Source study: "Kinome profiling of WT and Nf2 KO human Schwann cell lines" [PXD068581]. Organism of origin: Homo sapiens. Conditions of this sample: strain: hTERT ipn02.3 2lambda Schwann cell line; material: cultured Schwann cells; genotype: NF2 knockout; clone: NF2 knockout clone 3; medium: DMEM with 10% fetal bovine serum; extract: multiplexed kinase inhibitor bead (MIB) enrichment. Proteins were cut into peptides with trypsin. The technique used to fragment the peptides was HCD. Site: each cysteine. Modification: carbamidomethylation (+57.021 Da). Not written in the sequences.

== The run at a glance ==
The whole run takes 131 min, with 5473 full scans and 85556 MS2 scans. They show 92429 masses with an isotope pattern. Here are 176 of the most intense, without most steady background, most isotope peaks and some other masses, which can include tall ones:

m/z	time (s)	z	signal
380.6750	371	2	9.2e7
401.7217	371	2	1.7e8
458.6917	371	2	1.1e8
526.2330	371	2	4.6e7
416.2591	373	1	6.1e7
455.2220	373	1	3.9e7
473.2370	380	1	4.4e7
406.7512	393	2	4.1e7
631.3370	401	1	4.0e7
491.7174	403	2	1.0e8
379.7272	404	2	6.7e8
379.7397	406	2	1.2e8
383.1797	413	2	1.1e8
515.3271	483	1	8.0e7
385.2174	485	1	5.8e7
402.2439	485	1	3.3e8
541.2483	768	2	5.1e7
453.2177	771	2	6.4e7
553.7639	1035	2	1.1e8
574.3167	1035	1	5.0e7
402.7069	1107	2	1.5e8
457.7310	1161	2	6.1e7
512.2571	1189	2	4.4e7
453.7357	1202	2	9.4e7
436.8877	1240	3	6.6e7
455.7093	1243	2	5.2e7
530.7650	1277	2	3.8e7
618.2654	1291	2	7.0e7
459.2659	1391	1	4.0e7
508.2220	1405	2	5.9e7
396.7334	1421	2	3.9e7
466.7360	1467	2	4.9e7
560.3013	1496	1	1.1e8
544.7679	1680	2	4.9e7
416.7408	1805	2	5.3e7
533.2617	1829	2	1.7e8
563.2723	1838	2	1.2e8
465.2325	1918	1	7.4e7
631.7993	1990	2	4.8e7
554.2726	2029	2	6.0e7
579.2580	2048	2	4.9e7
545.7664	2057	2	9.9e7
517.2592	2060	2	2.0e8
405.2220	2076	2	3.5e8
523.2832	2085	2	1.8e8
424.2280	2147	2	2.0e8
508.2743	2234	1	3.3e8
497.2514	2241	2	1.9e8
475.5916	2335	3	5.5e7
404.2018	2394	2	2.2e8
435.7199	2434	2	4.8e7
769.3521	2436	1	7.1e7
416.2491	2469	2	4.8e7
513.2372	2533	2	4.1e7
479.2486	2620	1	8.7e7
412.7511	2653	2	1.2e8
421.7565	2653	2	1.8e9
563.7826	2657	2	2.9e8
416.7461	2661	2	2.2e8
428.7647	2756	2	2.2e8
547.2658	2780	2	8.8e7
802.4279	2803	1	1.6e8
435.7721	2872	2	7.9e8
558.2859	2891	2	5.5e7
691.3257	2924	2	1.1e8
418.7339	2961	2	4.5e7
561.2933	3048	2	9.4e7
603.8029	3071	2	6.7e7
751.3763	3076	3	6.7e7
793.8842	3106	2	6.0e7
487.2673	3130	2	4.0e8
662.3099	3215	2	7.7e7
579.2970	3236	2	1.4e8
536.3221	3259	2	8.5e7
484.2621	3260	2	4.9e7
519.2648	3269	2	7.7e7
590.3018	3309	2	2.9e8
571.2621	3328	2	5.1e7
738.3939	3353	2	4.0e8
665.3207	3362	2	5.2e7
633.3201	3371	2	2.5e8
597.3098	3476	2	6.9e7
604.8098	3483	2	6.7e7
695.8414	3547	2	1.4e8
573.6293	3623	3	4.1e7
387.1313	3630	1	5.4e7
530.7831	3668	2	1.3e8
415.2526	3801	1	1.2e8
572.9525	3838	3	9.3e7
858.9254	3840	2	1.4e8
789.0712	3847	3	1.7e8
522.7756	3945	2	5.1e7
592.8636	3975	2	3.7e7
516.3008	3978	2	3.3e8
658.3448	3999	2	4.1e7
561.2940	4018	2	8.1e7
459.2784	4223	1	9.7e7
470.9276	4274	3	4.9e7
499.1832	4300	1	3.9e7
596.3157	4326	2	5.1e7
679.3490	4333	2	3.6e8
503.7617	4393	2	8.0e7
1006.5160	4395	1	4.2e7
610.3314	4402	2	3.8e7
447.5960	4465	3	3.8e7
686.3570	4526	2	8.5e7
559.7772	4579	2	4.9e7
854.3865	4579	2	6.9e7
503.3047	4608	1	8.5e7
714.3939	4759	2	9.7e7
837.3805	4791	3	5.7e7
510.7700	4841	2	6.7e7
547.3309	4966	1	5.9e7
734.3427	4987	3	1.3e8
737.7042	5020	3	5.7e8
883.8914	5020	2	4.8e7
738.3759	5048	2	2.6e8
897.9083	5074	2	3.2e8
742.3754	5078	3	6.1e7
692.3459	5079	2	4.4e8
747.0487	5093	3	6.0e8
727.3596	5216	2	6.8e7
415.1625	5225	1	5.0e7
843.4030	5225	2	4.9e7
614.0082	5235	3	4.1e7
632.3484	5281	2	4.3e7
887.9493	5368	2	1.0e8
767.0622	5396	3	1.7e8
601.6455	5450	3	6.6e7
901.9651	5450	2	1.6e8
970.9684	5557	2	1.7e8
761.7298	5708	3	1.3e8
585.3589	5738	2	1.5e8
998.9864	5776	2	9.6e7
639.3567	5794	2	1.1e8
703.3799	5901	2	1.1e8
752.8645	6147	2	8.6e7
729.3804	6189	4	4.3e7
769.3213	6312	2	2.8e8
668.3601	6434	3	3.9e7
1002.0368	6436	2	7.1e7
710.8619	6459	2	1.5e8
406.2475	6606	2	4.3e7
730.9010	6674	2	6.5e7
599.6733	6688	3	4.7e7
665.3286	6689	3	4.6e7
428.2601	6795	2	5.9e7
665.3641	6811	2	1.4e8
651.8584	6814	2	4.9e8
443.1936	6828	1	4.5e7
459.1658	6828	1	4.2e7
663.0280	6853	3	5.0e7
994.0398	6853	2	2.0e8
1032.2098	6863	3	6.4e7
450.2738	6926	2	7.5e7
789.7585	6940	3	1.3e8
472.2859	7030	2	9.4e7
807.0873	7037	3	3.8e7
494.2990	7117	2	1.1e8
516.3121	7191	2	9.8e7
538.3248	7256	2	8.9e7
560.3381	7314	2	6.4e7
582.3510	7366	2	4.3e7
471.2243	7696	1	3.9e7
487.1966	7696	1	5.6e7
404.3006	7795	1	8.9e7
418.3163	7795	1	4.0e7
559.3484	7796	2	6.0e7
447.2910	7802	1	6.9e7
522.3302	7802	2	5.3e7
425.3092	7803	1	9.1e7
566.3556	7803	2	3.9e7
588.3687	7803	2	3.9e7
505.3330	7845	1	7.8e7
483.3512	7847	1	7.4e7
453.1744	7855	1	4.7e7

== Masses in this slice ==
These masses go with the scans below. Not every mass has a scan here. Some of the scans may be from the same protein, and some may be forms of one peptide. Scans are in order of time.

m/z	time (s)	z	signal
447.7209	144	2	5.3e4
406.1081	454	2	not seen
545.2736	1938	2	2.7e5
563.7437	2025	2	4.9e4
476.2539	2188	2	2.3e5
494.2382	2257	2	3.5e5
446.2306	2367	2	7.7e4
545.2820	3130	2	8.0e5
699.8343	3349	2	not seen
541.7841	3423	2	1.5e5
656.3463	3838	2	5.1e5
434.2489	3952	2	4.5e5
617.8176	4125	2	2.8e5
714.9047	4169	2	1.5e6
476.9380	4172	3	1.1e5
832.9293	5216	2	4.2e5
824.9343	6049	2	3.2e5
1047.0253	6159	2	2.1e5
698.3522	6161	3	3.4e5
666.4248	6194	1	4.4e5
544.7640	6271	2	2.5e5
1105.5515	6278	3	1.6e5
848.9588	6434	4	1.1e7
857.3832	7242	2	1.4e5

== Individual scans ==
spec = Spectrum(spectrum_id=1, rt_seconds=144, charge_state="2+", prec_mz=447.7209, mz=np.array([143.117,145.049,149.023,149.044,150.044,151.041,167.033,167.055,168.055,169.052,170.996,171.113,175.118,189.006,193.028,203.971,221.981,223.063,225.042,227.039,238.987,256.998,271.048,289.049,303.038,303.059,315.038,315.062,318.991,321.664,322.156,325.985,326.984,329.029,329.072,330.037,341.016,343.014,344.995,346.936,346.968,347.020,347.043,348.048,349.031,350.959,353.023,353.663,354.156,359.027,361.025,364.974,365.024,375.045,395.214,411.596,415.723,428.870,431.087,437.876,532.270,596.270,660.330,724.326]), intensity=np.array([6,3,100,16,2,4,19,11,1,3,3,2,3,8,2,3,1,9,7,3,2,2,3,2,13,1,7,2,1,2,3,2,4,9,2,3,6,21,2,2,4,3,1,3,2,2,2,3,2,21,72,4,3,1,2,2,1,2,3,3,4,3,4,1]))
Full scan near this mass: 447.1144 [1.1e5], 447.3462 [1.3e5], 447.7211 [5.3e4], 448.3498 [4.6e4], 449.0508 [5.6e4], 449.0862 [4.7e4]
Top hit: AVQHM(ox)HR (strong)
Peak labels: a2 at 143.12 | b2 at 171.11 | y1 at 175.12 | y5-NH3^2 at 354.16 | y3-CH4SO at 395.21 | p-CH4SO^2 at 415.72 | y4-CH4SO at 532.27 | y4 at 596.27 | y5-CH4SO at 660.33 | y5 at 724.33

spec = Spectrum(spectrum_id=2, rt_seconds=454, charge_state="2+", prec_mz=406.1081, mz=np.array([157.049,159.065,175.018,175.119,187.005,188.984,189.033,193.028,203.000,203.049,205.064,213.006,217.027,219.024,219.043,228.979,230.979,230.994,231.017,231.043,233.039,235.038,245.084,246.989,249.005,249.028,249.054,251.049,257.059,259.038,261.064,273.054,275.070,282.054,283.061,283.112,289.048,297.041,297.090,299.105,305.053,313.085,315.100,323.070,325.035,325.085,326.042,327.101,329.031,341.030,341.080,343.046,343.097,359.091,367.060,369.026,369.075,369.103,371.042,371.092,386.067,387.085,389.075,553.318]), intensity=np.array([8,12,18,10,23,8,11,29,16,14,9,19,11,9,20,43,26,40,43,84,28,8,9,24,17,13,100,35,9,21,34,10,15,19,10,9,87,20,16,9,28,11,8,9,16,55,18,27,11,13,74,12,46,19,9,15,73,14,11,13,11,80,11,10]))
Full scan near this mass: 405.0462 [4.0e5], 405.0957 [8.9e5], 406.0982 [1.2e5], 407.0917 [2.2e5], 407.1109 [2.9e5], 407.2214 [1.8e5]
Top hit: unassigned

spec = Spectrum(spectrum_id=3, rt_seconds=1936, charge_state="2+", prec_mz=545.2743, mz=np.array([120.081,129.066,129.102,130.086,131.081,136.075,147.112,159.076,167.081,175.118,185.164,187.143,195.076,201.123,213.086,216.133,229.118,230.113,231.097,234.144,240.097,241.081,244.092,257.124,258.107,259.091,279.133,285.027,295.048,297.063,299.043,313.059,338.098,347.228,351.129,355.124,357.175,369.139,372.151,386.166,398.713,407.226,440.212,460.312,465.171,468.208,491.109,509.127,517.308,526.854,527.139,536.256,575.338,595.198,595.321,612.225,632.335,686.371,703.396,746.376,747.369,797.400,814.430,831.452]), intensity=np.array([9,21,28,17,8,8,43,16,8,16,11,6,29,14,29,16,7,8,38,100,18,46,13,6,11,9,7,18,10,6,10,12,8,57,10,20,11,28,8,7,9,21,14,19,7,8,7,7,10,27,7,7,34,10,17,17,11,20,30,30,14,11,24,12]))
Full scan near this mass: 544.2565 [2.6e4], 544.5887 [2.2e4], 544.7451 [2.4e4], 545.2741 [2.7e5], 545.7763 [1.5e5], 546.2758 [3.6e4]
Top hit: EEQQDILSK (very strong)
Peak labels: y1-H2O at 129.10 | y1-NH3 at 130.09 | y1 at 147.11 | internal LS at 201.12 | y2-H2O at 216.13 | internal DI at 229.12 | internal EQ-CO at 230.11 | a2 at 231.10 | y2 at 234.14 | internal EQ-H2O at 240.10 | b2-H2O at 241.08 | internal QD at 244.09 | internal QQ at 257.12 | internal EQ at 258.11 | b2 at 259.09 | y3 at 347.23 | internal QDI at 357.18 | b3-H2O at 369.14 | internal QQD at 372.15 | internal EQQ at 386.17 | y7-H2O^2 at 407.23 | y4 at 460.31 | y5 at 575.34 | b5-H2O at 612.23 | y6-NH3 at 686.37 | y6 at 703.40 | y7-NH3 at 814.43 | y7 at 831.45

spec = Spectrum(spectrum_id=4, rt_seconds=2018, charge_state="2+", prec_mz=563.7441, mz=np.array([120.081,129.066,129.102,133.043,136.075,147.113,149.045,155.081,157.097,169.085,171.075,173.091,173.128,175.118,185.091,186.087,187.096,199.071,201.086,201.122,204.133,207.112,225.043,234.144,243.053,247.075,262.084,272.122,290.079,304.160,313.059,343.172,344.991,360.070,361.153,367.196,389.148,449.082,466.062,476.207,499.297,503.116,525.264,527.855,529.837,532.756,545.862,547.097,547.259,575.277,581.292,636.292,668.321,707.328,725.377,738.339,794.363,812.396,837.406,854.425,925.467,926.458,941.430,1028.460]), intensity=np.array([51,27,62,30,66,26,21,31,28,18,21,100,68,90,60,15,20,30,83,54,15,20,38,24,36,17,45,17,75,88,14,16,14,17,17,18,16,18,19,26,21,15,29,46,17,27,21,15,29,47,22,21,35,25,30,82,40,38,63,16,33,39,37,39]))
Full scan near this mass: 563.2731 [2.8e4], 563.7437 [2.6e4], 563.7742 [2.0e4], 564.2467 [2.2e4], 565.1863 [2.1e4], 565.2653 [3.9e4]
Top hit: CEVYVGDER (very strong)
Peak labels: a1 at 133.04 | imm. Y at 136.08 | y1 at 175.12 | a2 at 262.08 | internal VGD at 272.12 | b2 at 290.08 | y2 at 304.16 | a3 at 361.15 | b3 at 389.15 | y4 at 476.21 | y5 at 575.28 | y6 at 738.34 | y7 at 837.41

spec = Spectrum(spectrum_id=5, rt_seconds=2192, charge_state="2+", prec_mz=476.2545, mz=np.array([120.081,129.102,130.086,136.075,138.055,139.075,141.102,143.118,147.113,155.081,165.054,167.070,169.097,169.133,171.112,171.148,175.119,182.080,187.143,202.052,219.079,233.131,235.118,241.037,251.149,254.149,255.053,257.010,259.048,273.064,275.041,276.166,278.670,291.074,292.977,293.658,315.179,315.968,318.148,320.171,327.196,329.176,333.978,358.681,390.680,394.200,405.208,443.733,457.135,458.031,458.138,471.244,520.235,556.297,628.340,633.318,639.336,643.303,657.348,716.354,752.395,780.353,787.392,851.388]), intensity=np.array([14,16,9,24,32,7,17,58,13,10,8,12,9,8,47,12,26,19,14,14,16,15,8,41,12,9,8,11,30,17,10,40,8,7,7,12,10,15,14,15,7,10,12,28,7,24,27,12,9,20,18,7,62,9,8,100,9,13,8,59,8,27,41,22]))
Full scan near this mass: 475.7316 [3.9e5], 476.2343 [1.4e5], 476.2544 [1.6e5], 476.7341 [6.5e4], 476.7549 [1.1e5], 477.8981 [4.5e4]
Top hit: APHLHTLY (weak)
Peak labels: imm. Y at 136.08 | a2 at 141.10 | b2 at 169.10 | y1 at 182.08 | b6-H2O^2 at 320.17 | b6^2 at 329.18 | b5 at 556.30 | y5-H2O at 628.34 | b6-H2O at 639.34 | b6 at 657.35

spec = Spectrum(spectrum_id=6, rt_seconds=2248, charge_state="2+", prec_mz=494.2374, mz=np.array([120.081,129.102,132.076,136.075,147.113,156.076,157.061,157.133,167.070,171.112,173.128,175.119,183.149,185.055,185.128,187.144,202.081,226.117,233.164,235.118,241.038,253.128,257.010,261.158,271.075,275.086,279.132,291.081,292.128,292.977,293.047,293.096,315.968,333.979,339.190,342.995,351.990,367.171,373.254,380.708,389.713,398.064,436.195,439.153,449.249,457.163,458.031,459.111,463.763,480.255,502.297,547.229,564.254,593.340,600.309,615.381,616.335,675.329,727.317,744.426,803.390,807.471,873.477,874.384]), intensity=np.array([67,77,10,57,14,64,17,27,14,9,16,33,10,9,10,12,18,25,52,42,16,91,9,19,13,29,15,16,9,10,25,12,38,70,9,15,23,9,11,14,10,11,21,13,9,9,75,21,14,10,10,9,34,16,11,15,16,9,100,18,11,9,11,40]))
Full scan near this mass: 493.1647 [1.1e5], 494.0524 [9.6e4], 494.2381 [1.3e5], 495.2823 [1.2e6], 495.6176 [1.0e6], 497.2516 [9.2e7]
Top hit: IFYQTCR (very strong)
Peak labels: imm. F at 120.08 | imm. Y at 136.08 | y1 at 175.12 | a2 at 233.16 | b2 at 261.16 | y3 at 436.20 | y4-NH3 at 547.23 | y4 at 564.25 | y5 at 727.32 | y6 at 874.38

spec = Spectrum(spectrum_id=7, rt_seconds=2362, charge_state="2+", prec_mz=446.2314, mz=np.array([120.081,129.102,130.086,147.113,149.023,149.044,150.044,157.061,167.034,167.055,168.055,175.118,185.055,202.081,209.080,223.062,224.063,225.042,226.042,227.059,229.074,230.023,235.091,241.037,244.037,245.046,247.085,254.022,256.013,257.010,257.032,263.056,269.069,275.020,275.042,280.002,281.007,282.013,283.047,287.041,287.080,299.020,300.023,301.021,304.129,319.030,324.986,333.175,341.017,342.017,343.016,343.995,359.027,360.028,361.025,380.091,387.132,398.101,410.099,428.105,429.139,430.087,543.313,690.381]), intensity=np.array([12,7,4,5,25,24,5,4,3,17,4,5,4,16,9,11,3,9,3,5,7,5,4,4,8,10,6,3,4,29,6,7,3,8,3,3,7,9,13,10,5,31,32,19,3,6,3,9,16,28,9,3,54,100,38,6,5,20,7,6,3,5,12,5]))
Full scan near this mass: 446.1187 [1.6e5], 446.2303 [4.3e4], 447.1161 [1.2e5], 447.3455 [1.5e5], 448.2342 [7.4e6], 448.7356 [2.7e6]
Top hit: SNFPIGEK (weak)
Peak labels: imm. F at 120.08 | y1-H2O at 129.10 | y1-NH3 at 130.09 | y1 at 147.11 | b2-NH3 at 185.06 | b2 at 202.08 | y3 at 333.18 | y5 at 543.31 | y6 at 690.38

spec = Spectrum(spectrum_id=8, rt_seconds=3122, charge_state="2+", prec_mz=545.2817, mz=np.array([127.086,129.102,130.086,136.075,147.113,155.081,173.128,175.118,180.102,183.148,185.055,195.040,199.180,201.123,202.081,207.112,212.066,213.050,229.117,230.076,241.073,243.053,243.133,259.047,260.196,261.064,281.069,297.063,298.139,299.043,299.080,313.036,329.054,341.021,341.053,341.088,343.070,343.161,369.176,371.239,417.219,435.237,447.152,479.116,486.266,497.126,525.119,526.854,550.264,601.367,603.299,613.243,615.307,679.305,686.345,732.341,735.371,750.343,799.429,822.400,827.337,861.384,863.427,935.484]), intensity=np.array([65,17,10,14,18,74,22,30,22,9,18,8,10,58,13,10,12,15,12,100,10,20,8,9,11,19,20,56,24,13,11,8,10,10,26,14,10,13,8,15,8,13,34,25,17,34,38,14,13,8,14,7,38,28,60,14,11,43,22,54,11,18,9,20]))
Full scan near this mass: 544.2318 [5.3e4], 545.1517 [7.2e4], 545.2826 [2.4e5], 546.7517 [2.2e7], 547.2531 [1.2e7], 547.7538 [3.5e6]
Top hit: GPLSCDTVLK (very strong)
Peak labels: a2 at 127.09 | y1-H2O at 129.10 | y1-NH3 at 130.09 | y1 at 147.11 | b2 at 155.08 | y2 at 260.20 | y6 at 735.37 | y7 at 822.40 | y8 at 935.48
Probably mixed in: DLEEWNQR (2+), giving y1 at 175.12 | b2 at 229.12 | y3 at 417.22 | y4 at 603.30 | y5 at 732.34 | y6 at 861.38

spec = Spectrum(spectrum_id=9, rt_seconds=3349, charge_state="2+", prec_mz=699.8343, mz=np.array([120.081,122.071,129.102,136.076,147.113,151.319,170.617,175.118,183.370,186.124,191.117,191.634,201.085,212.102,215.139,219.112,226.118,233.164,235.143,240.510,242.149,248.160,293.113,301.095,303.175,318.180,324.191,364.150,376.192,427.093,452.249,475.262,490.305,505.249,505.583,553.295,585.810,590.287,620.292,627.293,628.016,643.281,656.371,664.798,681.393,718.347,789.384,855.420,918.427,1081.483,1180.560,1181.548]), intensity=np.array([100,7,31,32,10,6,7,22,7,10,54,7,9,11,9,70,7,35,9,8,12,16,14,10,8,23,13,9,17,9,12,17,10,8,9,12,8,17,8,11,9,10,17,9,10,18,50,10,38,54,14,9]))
Top hit: AFVYEAQDVGSGR (very strong)
Peak labels: imm. F at 120.08 | imm. Y at 136.08 | y1 at 175.12 | a2 at 191.12 | internal EA at 201.09 | b2 at 219.11 | internal YE at 293.11 | b3 at 318.18 | internal YEA at 364.15 | y4 at 376.19 | y5 at 475.26 | y6 at 590.29 | y7 at 718.35 | y8 at 789.38 | y9 at 918.43 | y10 at 1081.48 | y11 at 1180.56

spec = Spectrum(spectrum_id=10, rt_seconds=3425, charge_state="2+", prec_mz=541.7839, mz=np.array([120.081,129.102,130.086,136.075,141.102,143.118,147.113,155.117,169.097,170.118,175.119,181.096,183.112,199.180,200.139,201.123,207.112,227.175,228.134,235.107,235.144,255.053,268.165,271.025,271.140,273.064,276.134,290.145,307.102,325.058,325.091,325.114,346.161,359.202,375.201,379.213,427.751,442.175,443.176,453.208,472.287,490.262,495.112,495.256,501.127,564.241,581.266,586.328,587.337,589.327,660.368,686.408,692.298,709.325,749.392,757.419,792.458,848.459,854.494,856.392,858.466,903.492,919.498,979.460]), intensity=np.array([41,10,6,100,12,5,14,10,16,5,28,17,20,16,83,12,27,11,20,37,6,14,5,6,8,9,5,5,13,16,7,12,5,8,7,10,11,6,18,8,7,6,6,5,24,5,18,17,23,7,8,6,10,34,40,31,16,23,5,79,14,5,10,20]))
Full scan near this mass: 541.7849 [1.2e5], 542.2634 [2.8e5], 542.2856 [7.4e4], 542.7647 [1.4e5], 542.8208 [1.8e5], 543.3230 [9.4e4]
Top hit: YAVYNLSPR (very strong)
Peak labels: imm. Y at 136.08 | y1 at 175.12 | a2 at 207.11 | y4-NH3^2 at 228.13 | b2 at 235.11 | y3 at 359.20 | y6^2 at 375.20 | y4 at 472.29 | internal VYNL at 490.26 | y5 at 586.33 | y6 at 749.39 | y7 at 848.46 | y8 at 919.50

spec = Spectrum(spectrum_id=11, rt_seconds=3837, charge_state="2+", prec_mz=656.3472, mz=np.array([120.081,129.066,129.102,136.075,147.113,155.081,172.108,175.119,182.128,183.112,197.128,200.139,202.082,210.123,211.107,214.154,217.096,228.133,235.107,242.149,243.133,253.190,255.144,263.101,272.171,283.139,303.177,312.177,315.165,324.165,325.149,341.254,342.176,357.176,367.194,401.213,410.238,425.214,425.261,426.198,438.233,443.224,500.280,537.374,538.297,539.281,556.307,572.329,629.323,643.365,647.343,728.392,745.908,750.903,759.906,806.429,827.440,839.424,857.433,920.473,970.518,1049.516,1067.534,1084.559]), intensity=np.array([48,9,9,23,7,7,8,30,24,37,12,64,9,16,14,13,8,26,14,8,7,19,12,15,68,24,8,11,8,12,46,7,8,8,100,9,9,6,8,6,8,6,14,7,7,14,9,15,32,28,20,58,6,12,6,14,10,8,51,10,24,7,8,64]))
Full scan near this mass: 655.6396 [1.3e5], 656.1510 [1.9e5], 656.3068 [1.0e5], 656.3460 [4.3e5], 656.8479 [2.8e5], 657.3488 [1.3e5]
Top hit: QVNLEVEVEPR (very strong)
Peak labels: y1 at 175.12 | a2 at 200.14 | b2-H2O at 210.12 | b2-NH3 at 211.11 | b2 at 228.13 | internal LE at 243.13 | y2-NH3 at 255.14 | y2 at 272.17 | y5^2 at 315.17 | b3-H2O at 324.17 | b3-NH3 at 325.15 | b3 at 342.18 | internal NLE at 357.18 | y3 at 401.21 | b4-NH3 at 438.23 | y4 at 500.28 | y5 at 629.32 | p-H2O^2 at 647.34 | y6 at 728.39 | y7-H2O at 839.42 | y7 at 857.43 | y8 at 970.52 | y9-NH3 at 1067.53 | y9 at 1084.56

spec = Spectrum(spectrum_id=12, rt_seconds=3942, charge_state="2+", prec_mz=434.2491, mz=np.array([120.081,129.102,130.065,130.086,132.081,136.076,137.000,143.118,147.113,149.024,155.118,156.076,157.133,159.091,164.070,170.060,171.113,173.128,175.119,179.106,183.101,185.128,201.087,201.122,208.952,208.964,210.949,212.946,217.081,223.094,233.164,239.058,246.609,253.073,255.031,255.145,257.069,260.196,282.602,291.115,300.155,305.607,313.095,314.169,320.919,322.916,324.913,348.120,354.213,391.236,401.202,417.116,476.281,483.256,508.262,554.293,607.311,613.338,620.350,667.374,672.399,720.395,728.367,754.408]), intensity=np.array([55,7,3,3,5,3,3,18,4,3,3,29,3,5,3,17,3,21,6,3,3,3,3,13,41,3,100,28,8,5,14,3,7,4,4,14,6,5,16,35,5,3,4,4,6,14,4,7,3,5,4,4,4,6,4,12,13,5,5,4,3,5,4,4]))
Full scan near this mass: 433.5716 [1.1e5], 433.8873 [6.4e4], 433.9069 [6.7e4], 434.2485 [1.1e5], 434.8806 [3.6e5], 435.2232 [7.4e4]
Top hit: LSIAEVVH (very strong)
Peak labels: y1 at 156.08 | a2 at 173.13 | b2 at 201.12 | y2 at 255.15 | y3 at 354.21 | y4 at 483.26 | y5 at 554.29 | y6 at 667.37 | y7 at 754.41

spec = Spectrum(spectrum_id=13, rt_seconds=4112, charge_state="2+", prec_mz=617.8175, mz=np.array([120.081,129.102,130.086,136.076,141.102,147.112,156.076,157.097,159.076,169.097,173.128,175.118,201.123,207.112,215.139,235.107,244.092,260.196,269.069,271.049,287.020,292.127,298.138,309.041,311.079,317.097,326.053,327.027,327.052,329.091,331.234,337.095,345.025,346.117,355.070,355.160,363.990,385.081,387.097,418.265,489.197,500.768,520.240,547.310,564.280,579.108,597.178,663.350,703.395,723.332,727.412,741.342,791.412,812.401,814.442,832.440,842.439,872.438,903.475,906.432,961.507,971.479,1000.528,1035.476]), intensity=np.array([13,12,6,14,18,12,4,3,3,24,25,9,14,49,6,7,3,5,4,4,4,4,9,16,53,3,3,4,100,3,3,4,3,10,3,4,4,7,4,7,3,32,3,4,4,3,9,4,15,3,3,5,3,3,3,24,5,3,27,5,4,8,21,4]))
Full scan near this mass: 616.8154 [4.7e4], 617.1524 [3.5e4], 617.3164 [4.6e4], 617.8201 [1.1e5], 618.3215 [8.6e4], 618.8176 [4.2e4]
Top hit: SFPAEGVESALK (very strong)
Peak labels: imm. F at 120.08 | y1-H2O at 129.10 | y1-NH3 at 130.09 | y1 at 147.11 | a2 at 207.11 | b2 at 235.11 | y2 at 260.20 | internal PAE at 298.14 | y3 at 331.23 | internal PAEG at 355.16 | y4 at 418.27 | y10^2 at 500.77 | y5 at 547.31 | y7 at 703.40 | y8 at 832.44 | y9 at 903.48 | y10 at 1000.53

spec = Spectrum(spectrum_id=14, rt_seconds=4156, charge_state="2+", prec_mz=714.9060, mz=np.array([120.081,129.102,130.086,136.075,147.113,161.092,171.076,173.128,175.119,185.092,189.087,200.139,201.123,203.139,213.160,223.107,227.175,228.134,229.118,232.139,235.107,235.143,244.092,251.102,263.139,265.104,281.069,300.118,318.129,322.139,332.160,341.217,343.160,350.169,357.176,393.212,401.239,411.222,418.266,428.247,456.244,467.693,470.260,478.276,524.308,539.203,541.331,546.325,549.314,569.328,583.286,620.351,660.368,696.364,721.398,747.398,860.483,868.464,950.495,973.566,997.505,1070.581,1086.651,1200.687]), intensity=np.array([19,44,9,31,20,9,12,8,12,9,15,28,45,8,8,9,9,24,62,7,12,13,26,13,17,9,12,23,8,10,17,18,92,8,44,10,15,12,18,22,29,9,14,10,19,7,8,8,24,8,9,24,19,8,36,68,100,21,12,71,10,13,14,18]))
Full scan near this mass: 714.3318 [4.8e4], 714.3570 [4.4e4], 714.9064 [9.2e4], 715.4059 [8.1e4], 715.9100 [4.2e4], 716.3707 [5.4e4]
Top hit: VENLLLSNQGTIK (very strong)
Peak labels: y1-H2O at 129.10 | y1-NH3 at 130.09 | y1 at 147.11 | internal NL-CO at 200.14 | a2 at 201.12 | internal LL at 227.18 | internal NL at 228.13 | b2 at 229.12 | internal EN at 244.09 | internal NLL at 341.22 | b3 at 343.16 | internal ENL at 357.18 | y4-NH3 at 401.24 | y4 at 418.27 | a4 at 428.25 | b4 at 456.24 | internal ENLL at 470.26 | a5 at 541.33 | y5 at 546.33 | b5 at 569.33 | y6 at 660.37 | y7 at 747.40 | y8 at 860.48 | y9 at 973.57 | y10 at 1086.65 | y11 at 1200.69

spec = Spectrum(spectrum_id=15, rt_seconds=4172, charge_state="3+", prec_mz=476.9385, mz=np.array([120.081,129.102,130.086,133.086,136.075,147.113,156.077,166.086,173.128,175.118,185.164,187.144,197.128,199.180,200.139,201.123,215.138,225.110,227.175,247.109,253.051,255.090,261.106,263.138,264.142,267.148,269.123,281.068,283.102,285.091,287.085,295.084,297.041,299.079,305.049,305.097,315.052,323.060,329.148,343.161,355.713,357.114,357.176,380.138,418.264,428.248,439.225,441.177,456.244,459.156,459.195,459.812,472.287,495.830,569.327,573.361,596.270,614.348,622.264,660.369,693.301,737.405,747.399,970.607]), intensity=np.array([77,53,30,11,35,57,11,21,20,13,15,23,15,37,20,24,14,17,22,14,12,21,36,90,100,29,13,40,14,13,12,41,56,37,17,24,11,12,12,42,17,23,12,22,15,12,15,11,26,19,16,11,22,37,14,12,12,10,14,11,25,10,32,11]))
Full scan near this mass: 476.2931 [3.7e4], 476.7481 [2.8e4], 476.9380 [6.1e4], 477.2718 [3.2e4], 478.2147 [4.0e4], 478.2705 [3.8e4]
Same neutral mass as scan 14, at another charge and at about the same time. Shared peaks include that scan's b3, b4, b5, y1, y4, y6 and y7.
Top hit: VENLLLSNQGTIK (very strong)
Peak labels: y1-H2O at 129.10 | y1-NH3 at 130.09 | y1 at 147.11 | a2 at 201.12 | b3 at 343.16 | y4 at 418.26 | a4 at 428.25 | b4 at 456.24 | b5 at 569.33 | y6 at 660.37 | y7 at 747.40

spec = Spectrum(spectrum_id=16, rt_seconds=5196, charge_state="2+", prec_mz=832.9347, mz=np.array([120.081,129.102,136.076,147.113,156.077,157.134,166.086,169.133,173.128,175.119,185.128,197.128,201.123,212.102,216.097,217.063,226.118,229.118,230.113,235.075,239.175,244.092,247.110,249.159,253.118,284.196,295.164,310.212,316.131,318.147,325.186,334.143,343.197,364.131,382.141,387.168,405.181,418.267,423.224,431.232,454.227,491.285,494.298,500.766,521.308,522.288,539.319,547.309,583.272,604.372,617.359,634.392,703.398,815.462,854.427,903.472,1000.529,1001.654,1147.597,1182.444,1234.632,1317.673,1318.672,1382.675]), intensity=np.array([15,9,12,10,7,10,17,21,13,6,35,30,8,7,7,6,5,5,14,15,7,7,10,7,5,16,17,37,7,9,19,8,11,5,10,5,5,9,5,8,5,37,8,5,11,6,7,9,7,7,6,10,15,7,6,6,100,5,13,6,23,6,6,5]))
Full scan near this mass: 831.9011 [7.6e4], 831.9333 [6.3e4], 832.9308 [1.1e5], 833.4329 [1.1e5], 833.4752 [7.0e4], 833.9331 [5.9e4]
Against scan 13, this peptide measures about 430.23 Da heavier. Shared peaks include that scan's y1, y4, y5, y7, y9, y10 and y10^2.
Top hit: IAVM(ox)SFPAEGVESALK (strong)
Peak labels: imm. F at 120.08 | y1-H2O at 129.10 | y1 at 147.11 | a2 at 157.13 | b2 at 185.13 | b3 at 284.20 | internal VM(ox)S-H2O at 316.13 | internal AVM(ox) at 318.15 | internal VM(ox)S at 334.14 | internal M(ox)SF-H2O at 364.13 | internal M(ox)SF at 382.14 | internal AVM(ox)S at 405.18 | y4 at 418.27 | b4 at 431.23 | internal PAEGV at 454.23 | y10^2 at 500.77 | y5 at 547.31 | internal PAEGVE at 583.27 | y7 at 703.40 | y9 at 903.47 | y10 at 1000.53 | y11 at 1147.60 | y12 at 1234.63 | y13-CH4SO at 1317.67 | y13-CH4SO M+1 at 1318.67

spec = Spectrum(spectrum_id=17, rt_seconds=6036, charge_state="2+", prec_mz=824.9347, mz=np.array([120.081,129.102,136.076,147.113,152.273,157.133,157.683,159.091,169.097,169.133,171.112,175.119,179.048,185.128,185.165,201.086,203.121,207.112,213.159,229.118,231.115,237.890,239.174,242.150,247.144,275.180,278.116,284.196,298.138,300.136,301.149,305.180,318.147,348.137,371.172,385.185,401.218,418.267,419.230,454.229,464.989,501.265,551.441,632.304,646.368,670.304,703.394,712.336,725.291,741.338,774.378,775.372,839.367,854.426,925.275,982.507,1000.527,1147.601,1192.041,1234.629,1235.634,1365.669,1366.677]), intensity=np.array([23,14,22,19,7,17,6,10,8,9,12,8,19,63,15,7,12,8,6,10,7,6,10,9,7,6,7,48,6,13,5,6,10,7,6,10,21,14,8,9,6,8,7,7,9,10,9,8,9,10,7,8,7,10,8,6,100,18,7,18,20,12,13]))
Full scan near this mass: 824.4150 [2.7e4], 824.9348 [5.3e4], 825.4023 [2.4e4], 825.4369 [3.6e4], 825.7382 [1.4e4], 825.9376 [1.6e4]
Relative to scan 16, this peptide measures about 16.00 Da lighter. Shared peaks include that scan's b2, b3, y1, y4, y7, y10, y11 and y12.
Top hit: IAVMSFPAEGVESALK (very strong)
Peak labels: imm. F at 120.08 | y1-H2O at 129.10 | y1 at 147.11 | a2 at 157.13 | internal PA at 169.10 | internal AV at 171.11 | b2 at 185.13 | internal AE at 201.09 | internal VM-CO at 203.12 | internal VE at 229.12 | internal VM at 231.12 | b3 at 284.20 | internal PAE at 298.14 | internal VMS-H2O at 300.14 | internal VMS at 318.15 | y4 at 418.27 | internal PAEGV at 454.23 | y6 at 646.37 | y7 at 703.39 | y10 at 1000.53 | y11 at 1147.60 | y12 at 1234.63 | y12 M+1 at 1235.63 | y13 at 1365.67 | y13 M+1 at 1366.68

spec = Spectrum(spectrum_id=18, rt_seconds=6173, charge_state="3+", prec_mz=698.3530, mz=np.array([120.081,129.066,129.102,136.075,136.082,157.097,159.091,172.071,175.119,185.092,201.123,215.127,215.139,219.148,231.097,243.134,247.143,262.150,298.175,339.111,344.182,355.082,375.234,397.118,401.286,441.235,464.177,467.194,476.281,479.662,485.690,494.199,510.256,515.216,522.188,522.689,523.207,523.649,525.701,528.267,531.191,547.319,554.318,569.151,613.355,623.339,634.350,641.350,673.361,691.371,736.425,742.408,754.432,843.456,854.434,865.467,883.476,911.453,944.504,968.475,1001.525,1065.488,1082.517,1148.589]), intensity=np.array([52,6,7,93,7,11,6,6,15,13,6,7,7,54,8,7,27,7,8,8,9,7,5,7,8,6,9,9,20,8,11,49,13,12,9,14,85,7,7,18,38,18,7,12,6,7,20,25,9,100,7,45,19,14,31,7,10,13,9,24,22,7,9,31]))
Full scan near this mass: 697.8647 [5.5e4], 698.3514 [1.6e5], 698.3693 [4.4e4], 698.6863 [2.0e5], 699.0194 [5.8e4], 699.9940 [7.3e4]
Top hit: SPITELLEQNGGYGSATLSR (very strong)
Peak labels: imm. Y at 136.08 | a2 at 157.10 | internal NG at 172.07 | y1 at 175.12 | b2 at 185.09 | internal LS at 201.12 | internal IT at 215.14 | internal TE at 231.10 | internal EL at 243.13 | y2 at 262.15 | b3 at 298.18 | internal ITE at 344.18 | y3 at 375.23 | internal PITE at 441.24 | y4 at 476.28 | b5-H2O at 510.26 | b5 at 528.27 | y5 at 547.32 | internal PITEL at 554.32 | a6 at 613.36 | b6-H2O at 623.34 | y6 at 634.35 | b6 at 641.35 | y7-H2O at 673.36 | y7 at 691.37 | b7-H2O at 736.43 | b7 at 754.43 | y8 at 854.43 | b8-H2O at 865.47 | b8 at 883.48 | y9 at 911.45 | y10 at 968.48 | y11-NH3 at 1065.49 | y11 at 1082.52

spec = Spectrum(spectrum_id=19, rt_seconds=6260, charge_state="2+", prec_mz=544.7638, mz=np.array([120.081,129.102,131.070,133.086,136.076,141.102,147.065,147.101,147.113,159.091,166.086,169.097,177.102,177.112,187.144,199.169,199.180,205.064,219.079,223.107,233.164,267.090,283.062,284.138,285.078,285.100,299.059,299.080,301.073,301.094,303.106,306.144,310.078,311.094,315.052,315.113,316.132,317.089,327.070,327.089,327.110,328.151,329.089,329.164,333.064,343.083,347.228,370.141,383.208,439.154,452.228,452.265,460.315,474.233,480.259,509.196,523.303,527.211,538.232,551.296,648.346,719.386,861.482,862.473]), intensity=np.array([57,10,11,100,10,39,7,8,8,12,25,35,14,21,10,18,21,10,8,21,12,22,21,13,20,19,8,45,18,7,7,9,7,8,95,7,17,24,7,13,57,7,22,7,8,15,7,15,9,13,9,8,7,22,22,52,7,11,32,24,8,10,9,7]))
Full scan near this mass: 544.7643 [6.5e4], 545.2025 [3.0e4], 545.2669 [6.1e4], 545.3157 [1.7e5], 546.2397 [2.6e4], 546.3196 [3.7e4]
Top hit: APPWVPAM(ox)GF (very strong)
Peak labels: imm. F at 120.08 | a2 at 141.10 | imm. W at 159.09 | y1 at 166.09 | b2 at 169.10 | y2 at 223.11 | y3-CH4SO at 306.14 | internal PAM(ox) at 316.13 | y3 at 370.14 | internal PWV at 383.21 | b4 at 452.23 | y5-CH4SO at 474.23 | internal PPWV at 480.26 | a5 at 523.30 | y5 at 538.23 | b5 at 551.30 | b6 at 648.35 | b7 at 719.39

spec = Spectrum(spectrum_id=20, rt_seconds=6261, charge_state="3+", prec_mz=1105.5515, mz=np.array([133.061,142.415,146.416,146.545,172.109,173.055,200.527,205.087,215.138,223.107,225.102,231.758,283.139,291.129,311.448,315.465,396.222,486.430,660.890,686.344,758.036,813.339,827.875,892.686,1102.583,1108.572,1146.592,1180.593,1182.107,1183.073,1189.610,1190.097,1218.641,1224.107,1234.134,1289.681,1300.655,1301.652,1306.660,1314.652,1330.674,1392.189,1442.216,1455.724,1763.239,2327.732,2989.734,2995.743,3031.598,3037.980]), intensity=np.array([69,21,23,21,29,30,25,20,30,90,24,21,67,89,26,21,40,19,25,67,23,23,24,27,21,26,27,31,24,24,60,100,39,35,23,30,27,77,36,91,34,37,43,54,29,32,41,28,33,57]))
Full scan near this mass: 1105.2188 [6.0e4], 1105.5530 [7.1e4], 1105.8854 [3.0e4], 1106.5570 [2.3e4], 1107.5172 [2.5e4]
Top hit: none found

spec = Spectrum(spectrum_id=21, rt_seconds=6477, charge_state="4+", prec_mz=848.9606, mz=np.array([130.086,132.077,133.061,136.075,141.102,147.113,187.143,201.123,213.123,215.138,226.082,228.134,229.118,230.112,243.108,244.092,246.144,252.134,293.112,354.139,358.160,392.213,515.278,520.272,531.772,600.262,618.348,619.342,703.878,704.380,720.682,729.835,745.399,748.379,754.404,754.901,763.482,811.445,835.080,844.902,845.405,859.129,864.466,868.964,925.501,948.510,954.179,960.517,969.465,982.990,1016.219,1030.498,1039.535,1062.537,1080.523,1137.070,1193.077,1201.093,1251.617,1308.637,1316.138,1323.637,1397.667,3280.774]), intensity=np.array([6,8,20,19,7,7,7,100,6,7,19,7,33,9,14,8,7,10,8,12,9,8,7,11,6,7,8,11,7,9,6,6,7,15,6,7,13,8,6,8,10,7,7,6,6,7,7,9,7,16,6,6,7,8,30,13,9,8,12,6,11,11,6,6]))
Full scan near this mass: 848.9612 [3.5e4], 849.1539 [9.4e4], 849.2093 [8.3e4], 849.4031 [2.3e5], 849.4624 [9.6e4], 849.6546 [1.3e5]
Top hit: unassigned

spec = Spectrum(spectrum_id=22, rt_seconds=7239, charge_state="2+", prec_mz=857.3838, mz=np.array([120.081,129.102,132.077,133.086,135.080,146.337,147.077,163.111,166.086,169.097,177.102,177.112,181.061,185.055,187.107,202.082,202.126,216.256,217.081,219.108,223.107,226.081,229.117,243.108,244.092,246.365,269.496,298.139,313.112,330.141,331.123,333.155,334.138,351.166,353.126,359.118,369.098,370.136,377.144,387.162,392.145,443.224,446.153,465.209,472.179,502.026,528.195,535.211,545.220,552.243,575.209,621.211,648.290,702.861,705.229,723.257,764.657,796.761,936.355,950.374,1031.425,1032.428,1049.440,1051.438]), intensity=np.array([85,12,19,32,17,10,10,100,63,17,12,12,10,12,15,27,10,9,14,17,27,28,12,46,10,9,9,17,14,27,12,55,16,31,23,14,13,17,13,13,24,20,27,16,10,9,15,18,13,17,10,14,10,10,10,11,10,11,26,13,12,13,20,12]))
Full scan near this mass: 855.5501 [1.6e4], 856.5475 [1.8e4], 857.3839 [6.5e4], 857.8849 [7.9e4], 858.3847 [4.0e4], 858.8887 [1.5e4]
Top hit: VSENDFEDLLSNQGF (very strong)
Peak labels: imm. F at 120.08 | y1 at 166.09 | b2-H2O at 169.10 | b2 at 187.11 | y2 at 223.11 | b3-H2O at 298.14 | internal SEN-H2O at 313.11 | internal SNQ at 330.14 | internal SEN at 331.12 | y3-H2O at 333.16 | y3-NH3 at 334.14 | y3 at 351.17 | internal END at 359.12 | internal NDF at 377.14 | internal SNQG at 387.16 | internal DFE at 392.15 | internal LSNQ at 443.22 | internal SEND at 446.15 | y4 at 465.21 | b5-NH3 at 528.20 | y5-NH3 at 535.21 | b5 at 545.22 | y5 at 552.24 | b8 at 936.36 | b9-H2O at 1031.43 | b9-H2O M+1 at 1032.43 | b9 at 1049.44

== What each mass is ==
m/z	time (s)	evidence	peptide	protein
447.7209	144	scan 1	AVQHM(ox)HR	GAK
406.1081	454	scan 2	not assigned	-
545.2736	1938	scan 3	EEQQDILSK	GAK
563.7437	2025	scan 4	CEVYVGDER	GAK
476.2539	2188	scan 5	APHLHTLY (only a guess)	GAK, if the peptide is right
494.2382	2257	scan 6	IFYQTCR	GAK
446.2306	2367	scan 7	SNFPIGEK (uncertain)	GAK, if the peptide is right
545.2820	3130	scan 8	GPLSCDTVLK	GAK
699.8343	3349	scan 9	AFVYEAQDVGSGR	GAK
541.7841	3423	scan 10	YAVYNLSPR	GAK
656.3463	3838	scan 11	QVNLEVEVEPR	GAK
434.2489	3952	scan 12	LSIAEVVH	GAK
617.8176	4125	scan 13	SFPAEGVESALK	GAK
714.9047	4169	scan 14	VENLLLSNQGTIK	GAK
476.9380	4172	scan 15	VENLLLSNQGTIK	GAK
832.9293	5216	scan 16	IAVM(ox)SFPAEGVESALK	GAK
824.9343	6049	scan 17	IAVMSFPAEGVESALK	GAK
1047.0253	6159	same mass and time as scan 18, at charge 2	SPITELLEQNGGYGSATLSR	GAK
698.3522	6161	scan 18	SPITELLEQNGGYGSATLSR	GAK
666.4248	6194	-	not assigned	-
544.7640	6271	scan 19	APPWVPAM(ox)GF	TSPO
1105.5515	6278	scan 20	not assigned	-
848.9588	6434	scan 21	not assigned	-
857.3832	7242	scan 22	VSENDFEDLLSNQGF	GAK

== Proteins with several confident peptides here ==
- Scans 1, 3, 4, 6, 8, 9, 10, 11, 12, 13, 14, 15, 16, 17, 18 and 22: 14 peptides of Cyclin-G-associated kinase (GAK, O14976). These scans cover residues 52-64, 141-164, 176-188, 304-311, 326-345, 417-432, 450-458, 599-607, 702-712, 740-748 and 1175-1189 of its 1311 residues. Scans 5 and 7 may belong here too.